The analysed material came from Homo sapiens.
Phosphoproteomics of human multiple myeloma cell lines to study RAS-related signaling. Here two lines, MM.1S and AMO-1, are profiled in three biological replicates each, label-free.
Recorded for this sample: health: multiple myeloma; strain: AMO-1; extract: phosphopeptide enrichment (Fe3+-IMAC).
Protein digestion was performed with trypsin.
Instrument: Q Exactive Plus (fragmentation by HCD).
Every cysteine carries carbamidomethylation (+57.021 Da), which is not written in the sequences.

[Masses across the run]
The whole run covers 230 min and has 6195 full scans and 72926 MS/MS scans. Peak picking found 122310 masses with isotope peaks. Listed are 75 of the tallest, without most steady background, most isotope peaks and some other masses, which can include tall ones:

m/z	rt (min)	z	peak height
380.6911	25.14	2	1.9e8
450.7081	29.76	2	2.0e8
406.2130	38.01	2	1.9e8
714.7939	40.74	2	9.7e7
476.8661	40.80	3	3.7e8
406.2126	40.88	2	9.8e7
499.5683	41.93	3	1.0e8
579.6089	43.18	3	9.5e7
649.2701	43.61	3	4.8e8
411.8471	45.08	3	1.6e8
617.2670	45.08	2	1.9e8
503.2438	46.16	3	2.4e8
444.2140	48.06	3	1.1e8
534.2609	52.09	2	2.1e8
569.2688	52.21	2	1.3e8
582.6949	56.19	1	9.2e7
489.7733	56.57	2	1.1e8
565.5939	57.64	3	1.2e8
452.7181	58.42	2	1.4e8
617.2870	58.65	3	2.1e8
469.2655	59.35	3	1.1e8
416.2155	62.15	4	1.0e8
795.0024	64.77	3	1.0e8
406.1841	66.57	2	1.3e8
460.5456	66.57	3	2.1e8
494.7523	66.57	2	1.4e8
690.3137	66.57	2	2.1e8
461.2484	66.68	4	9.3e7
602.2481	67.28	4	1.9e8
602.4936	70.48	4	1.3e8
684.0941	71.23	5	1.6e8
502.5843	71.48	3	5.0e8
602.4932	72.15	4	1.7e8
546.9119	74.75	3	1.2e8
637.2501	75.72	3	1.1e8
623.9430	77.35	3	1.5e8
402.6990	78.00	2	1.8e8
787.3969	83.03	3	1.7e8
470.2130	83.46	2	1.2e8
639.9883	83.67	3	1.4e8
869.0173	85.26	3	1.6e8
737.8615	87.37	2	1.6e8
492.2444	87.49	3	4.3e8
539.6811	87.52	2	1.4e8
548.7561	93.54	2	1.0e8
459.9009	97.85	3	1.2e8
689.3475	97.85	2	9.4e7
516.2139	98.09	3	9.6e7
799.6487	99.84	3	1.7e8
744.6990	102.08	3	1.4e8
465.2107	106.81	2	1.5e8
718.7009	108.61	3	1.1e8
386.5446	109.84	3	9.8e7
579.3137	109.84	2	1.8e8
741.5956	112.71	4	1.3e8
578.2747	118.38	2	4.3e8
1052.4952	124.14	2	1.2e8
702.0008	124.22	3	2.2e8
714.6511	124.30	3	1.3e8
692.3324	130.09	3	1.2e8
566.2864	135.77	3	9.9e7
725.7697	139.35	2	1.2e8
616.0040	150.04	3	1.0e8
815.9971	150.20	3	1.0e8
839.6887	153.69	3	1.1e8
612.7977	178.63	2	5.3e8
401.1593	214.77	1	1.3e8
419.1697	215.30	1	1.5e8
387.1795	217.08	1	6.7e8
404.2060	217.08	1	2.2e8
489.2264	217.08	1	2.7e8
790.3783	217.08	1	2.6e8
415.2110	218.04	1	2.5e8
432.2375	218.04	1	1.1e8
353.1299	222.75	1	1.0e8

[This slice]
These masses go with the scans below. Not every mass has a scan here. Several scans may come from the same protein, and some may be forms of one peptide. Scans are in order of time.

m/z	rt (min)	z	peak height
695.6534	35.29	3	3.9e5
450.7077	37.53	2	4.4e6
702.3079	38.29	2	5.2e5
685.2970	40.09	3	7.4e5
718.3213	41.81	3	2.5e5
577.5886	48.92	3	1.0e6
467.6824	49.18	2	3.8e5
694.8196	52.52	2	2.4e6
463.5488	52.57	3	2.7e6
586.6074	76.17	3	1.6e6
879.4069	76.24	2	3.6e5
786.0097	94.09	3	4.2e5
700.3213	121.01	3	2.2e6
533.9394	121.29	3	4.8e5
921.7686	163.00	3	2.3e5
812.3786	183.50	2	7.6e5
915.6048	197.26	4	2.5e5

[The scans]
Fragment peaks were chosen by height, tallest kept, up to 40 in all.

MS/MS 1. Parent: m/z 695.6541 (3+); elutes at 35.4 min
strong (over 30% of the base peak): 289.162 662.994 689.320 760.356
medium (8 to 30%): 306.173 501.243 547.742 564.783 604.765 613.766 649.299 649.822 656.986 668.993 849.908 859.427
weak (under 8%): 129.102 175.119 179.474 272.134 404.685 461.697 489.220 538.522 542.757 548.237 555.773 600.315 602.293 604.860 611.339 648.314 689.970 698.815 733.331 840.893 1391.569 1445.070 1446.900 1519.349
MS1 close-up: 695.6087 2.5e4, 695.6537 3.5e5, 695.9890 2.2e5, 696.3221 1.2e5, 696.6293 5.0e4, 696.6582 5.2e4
Sequence: TRRQS(+79.97)SGSATNVASTPDNR
Posterior probability: 0.55
Alternative assignments: T(+79.97)RRQSSGSATNVASTPDNR - 0.25; other - 0.20
Source protein: CLIP-associating protein 1 (CLASP1, Q7Z460), if the peptide is right
Peak annotations (top candidate): 175.119 [y_1]; 272.134 [y_2-NH3]; 289.162 [y_2]; 306.173 [b_5-H3PO4²⁺]; 461.697 [b_8-H2O²⁺]; 501.243 [y_4]; 547.742 [b_10-H2O²⁺]; 548.237 [b_10-NH3²⁺]; 564.783 [b_11-H3PO4²⁺]; 602.293 [y_5]; 604.765 [b_11-H2O²⁺]; 611.339 [b_5-H3PO4]; 613.766 [b_11²⁺]; 649.822 [b_13-H3PO4²⁺]; 662.994 [prec-H3PO4³⁺]; 689.320 [y_6]; 689.970 [prec-NH3³⁺]; 698.815 [b_13²⁺]; 733.331 [b_14-H2O²⁺]; 760.356 [y_7]; 849.908 [b_17-H3PO4²⁺]; 859.427 [y_8]

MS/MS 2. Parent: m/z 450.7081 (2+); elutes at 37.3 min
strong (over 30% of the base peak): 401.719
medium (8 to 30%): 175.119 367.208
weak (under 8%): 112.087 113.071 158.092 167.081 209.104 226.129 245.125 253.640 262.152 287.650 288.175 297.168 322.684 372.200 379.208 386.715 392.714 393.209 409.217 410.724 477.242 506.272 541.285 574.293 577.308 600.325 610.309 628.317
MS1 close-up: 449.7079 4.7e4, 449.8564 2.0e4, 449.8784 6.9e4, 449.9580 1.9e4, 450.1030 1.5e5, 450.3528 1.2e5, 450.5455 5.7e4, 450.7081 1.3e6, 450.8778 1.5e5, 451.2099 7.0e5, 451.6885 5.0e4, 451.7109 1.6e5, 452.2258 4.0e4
Sequence: S(+79.97)RAPFSR
Posterior probability: 0.99
Source protein: Melanoma-associated antigen B1 (MAGEB1, P43366)
Peak annotations: 112.087 [Imm-R-NH3]; 158.092 [y_1-NH3]; 175.119 [y_1]; 226.129 [b_2-H3PO4]; 245.125 [y_2-NH3]; 253.640 [y_4²⁺]; 262.152 [y_2]; 297.168 [b_3-H3PO4]; 367.208 [y_6²⁺]; 401.719 [prec-H3PO4²⁺]; 409.217 [y_3]; 506.272 [y_4]; 541.285 [b_5-H3PO4]; 577.308 [y_5]; 628.317 [b_6-H3PO4]

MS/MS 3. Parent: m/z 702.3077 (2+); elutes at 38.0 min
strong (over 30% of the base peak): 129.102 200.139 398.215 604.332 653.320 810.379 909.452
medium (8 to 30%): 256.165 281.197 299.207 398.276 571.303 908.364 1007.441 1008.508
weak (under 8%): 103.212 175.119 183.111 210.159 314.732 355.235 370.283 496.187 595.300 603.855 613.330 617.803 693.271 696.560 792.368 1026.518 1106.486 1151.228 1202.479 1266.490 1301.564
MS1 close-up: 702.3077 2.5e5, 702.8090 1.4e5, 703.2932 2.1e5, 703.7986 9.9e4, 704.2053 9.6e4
Sequence: AKVVSQS(+79.97)QPGS(+79.97)R
Posterior probability: 0.70
Alternative assignments: AKVVS(+79.97)QSQPGS(+79.97)R - 0.25
Source protein: a variant or close relative of CLIP-associating protein 1 (CLASP1, Q7Z460)
Peak annotations (top candidate): 175.119 [y_1]; 183.111 [b_2-NH3]; 200.139 [b_2]; 281.197 [b_3-H2O]; 299.207 [b_3]; 370.283 [a_4]; 398.215 [y_4-H3PO4]; 398.276 [b_4]; 496.187 [y_4]; 617.803 [y_11-H3PO4²⁺]; 653.320 [prec-H3PO4²⁺]; 693.271 [y_6-H3PO4]; 908.364 [y_8-H3PO4]; 1106.486 [y_10-H3PO4]

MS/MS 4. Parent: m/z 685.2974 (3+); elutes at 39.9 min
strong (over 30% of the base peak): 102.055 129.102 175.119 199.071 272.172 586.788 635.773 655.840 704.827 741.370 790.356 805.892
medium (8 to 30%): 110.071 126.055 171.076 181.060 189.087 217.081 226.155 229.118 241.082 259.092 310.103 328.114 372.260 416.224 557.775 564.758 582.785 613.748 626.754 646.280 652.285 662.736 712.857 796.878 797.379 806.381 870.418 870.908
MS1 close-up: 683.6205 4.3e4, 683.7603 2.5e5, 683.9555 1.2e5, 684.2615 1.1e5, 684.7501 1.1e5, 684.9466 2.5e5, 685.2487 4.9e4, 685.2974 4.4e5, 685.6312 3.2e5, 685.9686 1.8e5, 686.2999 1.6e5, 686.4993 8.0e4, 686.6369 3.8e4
Sequence: ESEEGNPVRGSEEDS(+79.97)PKK
Posterior probability: 0.80
Alternative assignments: ESEEGNPVRGS(+79.97)EEDSPKK - 0.05
Source protein: 17S U2 SnRNP complex component HTATSF1 (HTATSF1, O43719)
Peak annotations (top candidate): 102.055 [a_1]; 129.102 [y_1-H2O]; 189.087 [a_2]; 199.071 [b_2-H2O]; 217.081 [b_2]; 226.155 [internal-PK]; 241.082 [internal-EE-H2O]; 259.092 [internal-EE]; 328.114 [b_3-H2O]; 372.260 [y_3]; 557.775 [y_10-H3PO4²⁺]; 655.840 [y_12-H3PO4²⁺]; 704.827 [y_12²⁺]; 712.857 [y_13-H3PO4²⁺]; 741.370 [y_14-H3PO4²⁺]; 790.356 [y_14²⁺]; 805.892 [y_15-H3PO4²⁺]; 870.418 [y_16-H3PO4²⁺]

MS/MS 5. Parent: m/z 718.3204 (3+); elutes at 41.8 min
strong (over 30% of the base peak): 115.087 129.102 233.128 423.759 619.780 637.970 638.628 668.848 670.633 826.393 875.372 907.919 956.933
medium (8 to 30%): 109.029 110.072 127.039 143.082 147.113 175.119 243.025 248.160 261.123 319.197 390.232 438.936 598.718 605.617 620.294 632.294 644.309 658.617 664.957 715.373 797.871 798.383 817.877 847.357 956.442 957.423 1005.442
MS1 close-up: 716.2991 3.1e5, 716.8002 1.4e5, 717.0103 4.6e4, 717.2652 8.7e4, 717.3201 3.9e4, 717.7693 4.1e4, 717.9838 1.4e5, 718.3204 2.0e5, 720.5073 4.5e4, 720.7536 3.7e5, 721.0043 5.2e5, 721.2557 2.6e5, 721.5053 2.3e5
Sequence: AAPYGHS(+79.97)RSSEDVSTHAATK with an M+1 precursor
Posterior probability: 0.30
Alternative assignments: AAPYGHSRS(+79.97)SEDVSTHAATK with an M+1 precursor - 0.30; AAPYGHSRSS(+79.97)EDVSTHAATK with an M+1 precursor - 0.30; other - 0.10
Source protein: SH2B adapter protein 2 (SH2B2, O14492)
Peak annotations (top candidate): 110.072 [Imm-H]; 115.087 [a_2]; 129.102 [y_1-H2O]; 143.082 [b_2]; 147.113 [y_1]; 248.160 [y_2]; 319.197 [y_3]; 390.232 [y_4]; 670.633 [y_18³⁺]; 715.373 [y_7]; 826.393 [y_16-H3PO4²⁺]; 875.372 [y_16²⁺]; 907.919 [y_17-H3PO4²⁺]; 956.442 [y_18-H3PO4²⁺]; 1005.442 [y_18²⁺]

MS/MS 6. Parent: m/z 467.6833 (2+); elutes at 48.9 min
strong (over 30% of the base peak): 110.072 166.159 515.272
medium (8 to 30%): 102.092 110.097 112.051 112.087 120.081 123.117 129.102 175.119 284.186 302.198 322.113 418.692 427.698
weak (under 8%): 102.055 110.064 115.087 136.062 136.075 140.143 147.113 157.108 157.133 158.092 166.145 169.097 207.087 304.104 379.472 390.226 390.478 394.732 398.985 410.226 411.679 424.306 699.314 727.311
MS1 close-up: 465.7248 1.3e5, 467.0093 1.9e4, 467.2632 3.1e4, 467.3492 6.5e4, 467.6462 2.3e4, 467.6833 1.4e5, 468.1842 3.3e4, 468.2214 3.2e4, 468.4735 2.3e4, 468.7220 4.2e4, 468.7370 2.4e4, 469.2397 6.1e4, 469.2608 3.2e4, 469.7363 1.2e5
Sequence: HS(+79.97)DPWGR
Posterior probability: 0.99
Source protein: PHD finger protein 3 (PHF3, Q92576)
Peak annotations: 110.072 [Imm-H]; 112.087 [Imm-R-NH3]; 157.108 [y_1-H2O]; 158.092 [y_1-NH3]; 175.119 [y_1]; 207.087 [b_2-H3PO4]; 322.113 [b_3-H3PO4]; 418.692 [prec-H3PO4²⁺]; 515.272 [y_4]; 699.314 [y_6-H3PO4]

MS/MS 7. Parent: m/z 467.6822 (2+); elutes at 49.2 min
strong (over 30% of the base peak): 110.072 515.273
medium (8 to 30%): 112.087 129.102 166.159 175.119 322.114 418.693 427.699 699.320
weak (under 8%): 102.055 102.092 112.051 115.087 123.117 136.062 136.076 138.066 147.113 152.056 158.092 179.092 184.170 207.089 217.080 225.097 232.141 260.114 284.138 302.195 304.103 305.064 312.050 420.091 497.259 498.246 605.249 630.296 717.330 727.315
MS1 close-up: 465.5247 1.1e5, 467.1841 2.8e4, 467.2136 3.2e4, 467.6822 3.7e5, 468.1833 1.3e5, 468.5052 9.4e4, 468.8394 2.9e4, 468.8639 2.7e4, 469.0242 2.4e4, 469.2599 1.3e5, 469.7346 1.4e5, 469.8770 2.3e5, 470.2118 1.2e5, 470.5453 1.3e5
Sequence: HS(+79.97)DPWGR
Posterior probability: 0.99
Source protein: PHD finger protein 3 (PHF3, Q92576)
Peak annotations: 110.072 [Imm-H]; 112.087 [Imm-R-NH3]; 158.092 [y_1-NH3]; 175.119 [y_1]; 207.089 [b_2-H3PO4]; 232.141 [y_2]; 284.138 [internal-PW]; 305.064 [b_2]; 322.114 [b_3-H3PO4]; 418.693 [prec-H3PO4²⁺]; 420.091 [b_3]; 497.259 [y_4-H2O]; 498.246 [y_4-NH3]; 515.273 [y_4]; 605.249 [b_5-H3PO4]; 630.296 [y_5]; 699.320 [y_6-H3PO4]

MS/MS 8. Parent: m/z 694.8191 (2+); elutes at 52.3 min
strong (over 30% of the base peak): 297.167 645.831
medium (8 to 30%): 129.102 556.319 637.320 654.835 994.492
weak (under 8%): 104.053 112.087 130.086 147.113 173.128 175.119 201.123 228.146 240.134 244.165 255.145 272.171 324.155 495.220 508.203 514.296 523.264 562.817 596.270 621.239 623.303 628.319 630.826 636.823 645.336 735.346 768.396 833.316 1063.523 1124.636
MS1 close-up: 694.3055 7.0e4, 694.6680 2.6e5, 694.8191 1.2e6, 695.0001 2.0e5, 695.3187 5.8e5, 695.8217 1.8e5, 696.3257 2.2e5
Sequence: RAS(+79.97)PEPDAAAAPR
Posterior probability: 0.99
Source protein: SH2B adapter protein 2 (SH2B2, O14492)
Peak annotations: 112.087 [Imm-R-NH3]; 175.119 [y_1]; 228.146 [b_2]; 240.134 [internal-AAP]; 255.145 [y_2-NH3]; 272.171 [y_2]; 297.167 [b_3-H3PO4]; 324.155 [internal-PEP]; 523.264 [b_5-H3PO4]; 556.319 [y_6]; 621.239 [b_5]; 645.831 [prec-H3PO4²⁺]; 735.346 [b_7-H3PO4]; 768.396 [y_8]; 833.316 [b_7]; 994.492 [y_10]; 1063.523 [y_11-H3PO4]

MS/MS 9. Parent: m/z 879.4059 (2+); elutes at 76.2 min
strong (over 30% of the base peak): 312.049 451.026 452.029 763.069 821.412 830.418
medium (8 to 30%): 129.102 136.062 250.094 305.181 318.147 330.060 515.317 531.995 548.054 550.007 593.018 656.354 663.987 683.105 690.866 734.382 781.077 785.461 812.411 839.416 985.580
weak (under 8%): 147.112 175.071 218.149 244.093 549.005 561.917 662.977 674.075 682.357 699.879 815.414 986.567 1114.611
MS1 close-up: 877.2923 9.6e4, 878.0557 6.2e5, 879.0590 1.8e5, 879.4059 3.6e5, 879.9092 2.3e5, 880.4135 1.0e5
Sequence: SSSSS(+79.97)QESLNRPLSAK
Posterior probability: 0.85
Alternative assignments: SSSS(+79.97)SQESLNRPLSAK - 0.05
Source protein: CLIP-associating protein 1 (CLASP1, Q7Z460)
Peak annotations (top candidate): 129.102 [y_1-H2O]; 147.112 [y_1]; 175.071 [b_2]; 218.149 [y_2]; 244.093 [b_3-H2O]; 305.181 [y_3]; 515.317 [y_5]; 656.354 [y_12-H3PO4²⁺]; 785.461 [y_7]; 830.418 [prec-H3PO4²⁺]; 985.580 [y_9]; 1114.611 [y_10]

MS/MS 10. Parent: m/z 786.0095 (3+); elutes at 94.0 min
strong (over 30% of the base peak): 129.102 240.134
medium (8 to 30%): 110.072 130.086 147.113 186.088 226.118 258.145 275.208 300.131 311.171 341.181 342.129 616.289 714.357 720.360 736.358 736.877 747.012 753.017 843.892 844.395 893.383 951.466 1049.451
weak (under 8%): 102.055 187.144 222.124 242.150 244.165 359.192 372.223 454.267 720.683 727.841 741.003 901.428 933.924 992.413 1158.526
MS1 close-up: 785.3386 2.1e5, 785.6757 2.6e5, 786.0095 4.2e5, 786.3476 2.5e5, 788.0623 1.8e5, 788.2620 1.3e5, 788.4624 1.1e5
Sequence: ANNIHSS(+79.97)PSFTHLDKSS(+79.97)PQK with an M+1 precursor
Posterior probability: 0.15
Alternative assignments: ANNIHS(+79.97)SPSFTHLDKSS(+79.97)PQK with an M+1 precursor - 0.10; ANNIHSS(+79.97)PSFTHLDKS(+79.97)SPQK with an M+1 precursor - 0.05; other - 0.70
Source protein: Microcephalin (MCPH1, Q8NEM0), if the peptide is right
Peak annotations (top candidate): 110.072 [Imm-H]; 129.102 [y_1-H2O]; 130.086 [y_1-NH3]; 147.113 [y_1]; 186.088 [b_2]; 258.145 [y_2-NH3]; 300.131 [b_3]; 372.223 [y_3]; 727.841 [y_12²⁺]; 753.017 [prec-H3PO4³⁺]; 992.413 [b_17²⁺]

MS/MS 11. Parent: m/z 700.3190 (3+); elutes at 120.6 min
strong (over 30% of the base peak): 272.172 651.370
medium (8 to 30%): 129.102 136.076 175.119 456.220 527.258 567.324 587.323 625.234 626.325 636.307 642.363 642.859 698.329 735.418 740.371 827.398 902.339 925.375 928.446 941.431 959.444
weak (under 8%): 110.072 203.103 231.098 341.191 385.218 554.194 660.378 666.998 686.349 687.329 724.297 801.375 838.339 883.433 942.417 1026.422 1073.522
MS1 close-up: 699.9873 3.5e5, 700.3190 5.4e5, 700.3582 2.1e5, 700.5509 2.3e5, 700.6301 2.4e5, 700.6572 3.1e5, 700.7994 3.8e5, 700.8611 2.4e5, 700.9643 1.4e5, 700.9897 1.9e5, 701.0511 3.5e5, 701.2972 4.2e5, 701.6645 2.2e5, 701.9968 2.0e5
Sequence: TGQIFSLNSKS(+79.97)GEIT(+79.97)TQK
Posterior probability: 0.15
Alternative assignments: TGQIFSLNSKS(+79.97)GEITT(+79.97)QK - 0.15; other - 0.70
Source protein: Protocadherin gamma-B5 (PCDHGB5, Q9Y5G0), if the peptide is right
Peak annotations (top candidate): 129.102 [y_1-H2O]; 527.258 [y_9-H3PO4²⁺]; 801.375 [y_14-H3PO4²⁺]

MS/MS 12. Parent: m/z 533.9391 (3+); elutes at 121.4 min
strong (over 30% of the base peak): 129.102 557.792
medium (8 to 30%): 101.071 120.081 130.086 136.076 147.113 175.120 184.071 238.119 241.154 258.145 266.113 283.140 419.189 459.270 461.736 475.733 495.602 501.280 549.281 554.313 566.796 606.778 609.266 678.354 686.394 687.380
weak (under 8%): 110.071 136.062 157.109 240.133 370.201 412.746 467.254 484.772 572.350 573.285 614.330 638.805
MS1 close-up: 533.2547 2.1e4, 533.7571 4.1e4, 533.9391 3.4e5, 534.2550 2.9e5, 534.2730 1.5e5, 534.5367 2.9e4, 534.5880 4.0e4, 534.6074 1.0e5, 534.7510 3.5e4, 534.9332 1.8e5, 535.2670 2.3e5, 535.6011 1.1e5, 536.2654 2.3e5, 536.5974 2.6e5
Sequence: RRVS(+79.97)SNGIFDLQK
Posterior probability: 0.85
Alternative assignments: RRVSS(+79.97)NGIFDLQK - 0.15
Source protein: Multiple C2 and transmembrane domain-containing protein 2 (MCTP2, Q6DN12)
Peak annotations (top candidate): 101.071 [Imm-Q]; 120.081 [Imm-F]; 129.102 [y_1-H2O]; 130.086 [y_1-NH3]; 147.113 [y_1]; 157.109 [b_2²⁺]; 241.154 [b_4-H3PO4²⁺]; 258.145 [y_2-NH3]; 370.201 [b_7-H3PO4²⁺]; 419.189 [b_7²⁺]; 475.733 [b_8²⁺]; 501.280 [prec-H3PO4³⁺]; 557.792 [b_10-H3PO4²⁺]; 606.778 [b_10²⁺]; 614.330 [b_11-H3PO4²⁺]

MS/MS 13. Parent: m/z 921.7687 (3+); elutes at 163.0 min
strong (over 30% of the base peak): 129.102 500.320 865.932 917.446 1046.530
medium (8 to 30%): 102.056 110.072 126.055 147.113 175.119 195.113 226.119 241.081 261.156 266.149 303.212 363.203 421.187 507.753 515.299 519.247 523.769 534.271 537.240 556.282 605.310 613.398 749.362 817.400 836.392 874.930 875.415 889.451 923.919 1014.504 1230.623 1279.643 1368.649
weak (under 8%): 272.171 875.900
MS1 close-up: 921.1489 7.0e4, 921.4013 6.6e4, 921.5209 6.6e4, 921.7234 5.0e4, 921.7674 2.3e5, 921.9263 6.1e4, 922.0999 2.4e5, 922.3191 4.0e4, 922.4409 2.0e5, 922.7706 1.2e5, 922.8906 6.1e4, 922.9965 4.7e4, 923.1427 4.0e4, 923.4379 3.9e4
Sequence: GGPTSHPSPVPPPASS(+79.97)PSPLSGSALCGGK
Posterior probability: 0.80
Alternative assignments: GGPTSHPSPVPPPAS(+79.97)SPSPLSGSALCGGK - 0.15
Source protein: Transcription initiation factor TFIID subunit 6 (TAF6, P49848)
Peak annotations (top candidate): 110.072 [Imm-H]; 129.102 [y_1-H2O]; 147.113 [y_1]; 195.113 [internal-PP]; 261.156 [y_3]; 266.149 [internal-PPA]; 363.203 [internal-PPPA]; 421.187 [y_4]; 507.753 [b_11²⁺]; 523.769 [y_11²⁺]; 534.271 [y_5]; 537.240 [b_6]; 556.282 [b_12²⁺]; 605.310 [y_6]; 749.362 [y_8]; 836.392 [y_9]; 874.930 [y_19-H3PO4²⁺]; 889.451 [a_10]; 917.446 [b_10]; 923.919 [y_19²⁺]; 1014.504 [b_11]; 1046.530 [y_11]; 1230.623 [y_13]; 1279.643 [b_14]

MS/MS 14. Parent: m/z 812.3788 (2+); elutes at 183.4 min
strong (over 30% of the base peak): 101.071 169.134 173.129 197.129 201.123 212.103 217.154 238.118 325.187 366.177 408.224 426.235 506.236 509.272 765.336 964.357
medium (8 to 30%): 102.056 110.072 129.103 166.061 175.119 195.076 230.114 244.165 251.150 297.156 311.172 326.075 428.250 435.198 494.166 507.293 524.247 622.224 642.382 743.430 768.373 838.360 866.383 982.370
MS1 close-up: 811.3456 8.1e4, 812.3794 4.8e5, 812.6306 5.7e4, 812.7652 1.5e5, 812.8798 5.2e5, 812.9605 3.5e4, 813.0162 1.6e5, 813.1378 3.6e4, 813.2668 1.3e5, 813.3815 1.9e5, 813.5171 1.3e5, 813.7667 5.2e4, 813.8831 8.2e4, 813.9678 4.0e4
Sequence: ASS(+79.97)PAQCVTPVQTVV
Posterior probability: 0.75
Alternative assignments: AS(+79.97)SPAQCVTPVQTVV - 0.15
Source protein: Phosphatidylinositol-3,5-bisphosphate 3-phosphatase MTMR2 (MTMR2, Q13614)
Peak annotations (top candidate): 101.071 [Imm-Q]; 217.154 [y_2]; 326.075 [b_3]; 428.250 [y_4-H2O]; 494.166 [b_5]; 524.247 [b_6-H3PO4]; 622.224 [b_6]; 642.382 [y_6]; 743.430 [y_7]; 964.357 [b_9-H2O]; 982.370 [b_9]

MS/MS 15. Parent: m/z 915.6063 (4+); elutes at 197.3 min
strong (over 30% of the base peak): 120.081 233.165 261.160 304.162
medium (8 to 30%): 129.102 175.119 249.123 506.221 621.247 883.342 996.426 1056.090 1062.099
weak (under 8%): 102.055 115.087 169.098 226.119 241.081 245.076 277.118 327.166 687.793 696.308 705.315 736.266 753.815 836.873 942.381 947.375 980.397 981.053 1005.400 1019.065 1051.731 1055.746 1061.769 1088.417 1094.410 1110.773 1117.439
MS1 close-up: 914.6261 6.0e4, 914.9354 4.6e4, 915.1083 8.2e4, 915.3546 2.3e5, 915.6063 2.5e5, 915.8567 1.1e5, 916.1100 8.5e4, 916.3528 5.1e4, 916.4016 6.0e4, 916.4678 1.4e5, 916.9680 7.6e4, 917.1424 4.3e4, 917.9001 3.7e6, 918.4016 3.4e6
Sequence: LFEDDDS(+79.97)NEKLFDEEEDSS(+79.97)EKLFDDSDER with an M+2 precursor
Posterior probability: 0.50
Alternative assignments: LFEDDDS(+79.97)NEKLFDEEEDS(+79.97)SEKLFDDSDER with an M+2 precursor - 0.40; other - 0.10
Source protein: 17S U2 SnRNP complex component HTATSF1 (HTATSF1, O43719)
Peak annotations (top candidate): 102.055 [Imm-E]; 120.081 [Imm-F]; 175.119 [y_1]; 233.165 [a_2]; 245.076 [internal-ED]; 249.123 [internal-FE-CO]; 261.160 [b_2]; 277.118 [internal-FE]; 304.162 [y_2]; 506.221 [y_4]; 621.247 [y_5]; 705.315 [y_12-H3PO4²⁺]; 883.342 [y_7]; 996.426 [y_8]; 1051.731 [y_25³⁺]

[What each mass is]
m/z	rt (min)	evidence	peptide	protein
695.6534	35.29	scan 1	TRRQS(+79.97)SGSATNVASTPDNR (uncertain)	CLASP1, if the peptide is right
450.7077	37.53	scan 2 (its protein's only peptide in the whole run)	S(+79.97)RAPFSR	MAGEB1 (rests on one peptide)
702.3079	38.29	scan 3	AKVVSQS(+79.97)QPGS(+79.97)R (site uncertain)	a variant or close relative of CLASP1
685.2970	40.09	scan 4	ESEEGNPVRGSEEDS(+79.97)PKK (site uncertain)	HTATSF1
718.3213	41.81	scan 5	AAPYGHS(+79.97)RSSEDVSTHAATK with an M+1 precursor (site uncertain)	SH2B2
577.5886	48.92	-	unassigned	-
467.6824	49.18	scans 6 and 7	HS(+79.97)DPWGR	PHF3
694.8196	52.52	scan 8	RAS(+79.97)PEPDAAAAPR	SH2B2
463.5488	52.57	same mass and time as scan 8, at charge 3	RAS(+79.97)PEPDAAAAPR	SH2B2
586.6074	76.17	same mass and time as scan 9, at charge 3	SSSSS(+79.97)QESLNRPLSAK (site uncertain)	CLASP1
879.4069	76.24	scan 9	SSSSS(+79.97)QESLNRPLSAK (site uncertain)	CLASP1
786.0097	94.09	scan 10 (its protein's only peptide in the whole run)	ANNIHSS(+79.97)PSFTHLDKSS(+79.97)PQK with an M+1 precursor (only a guess)	MCPH1, if the peptide is right (rests on one peptide)
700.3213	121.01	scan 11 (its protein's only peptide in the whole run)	TGQIFSLNSKS(+79.97)GEIT(+79.97)TQK (only a guess)	PCDHGB5, if the peptide is right (rests on one peptide)
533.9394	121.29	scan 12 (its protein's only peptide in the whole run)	RRVS(+79.97)SNGIFDLQK (site uncertain)	MCTP2 (rests on one peptide)
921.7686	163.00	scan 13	GGPTSHPSPVPPPASS(+79.97)PSPLSGSALCGGK (site uncertain)	TAF6
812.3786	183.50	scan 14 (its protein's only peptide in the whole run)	ASS(+79.97)PAQCVTPVQTVV (site uncertain)	MTMR2 (rests on one peptide)
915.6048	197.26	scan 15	LFEDDDS(+79.97)NEKLFDEEEDSS(+79.97)EKLFDDSDER with an M+2 precursor (site uncertain)	HTATSF1

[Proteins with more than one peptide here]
- Scans 3 and 9: 2 peptides of CLIP-associating protein 1 (CLASP1, Q7Z460) or of its close relatives. Scan 1 may belong here too.
- Scans 4 and 15: 2 peptides of 17S U2 SnRNP complex component HTATSF1 (HTATSF1, O43719). These scans cover residues 484-501 and 696-724 of its 755 residues.
- Scans 5 and 8: 2 peptides of SH2B adapter protein 2 (SH2B2, O14492). These scans cover residues 109-128 and 155-167 of its 632 residues.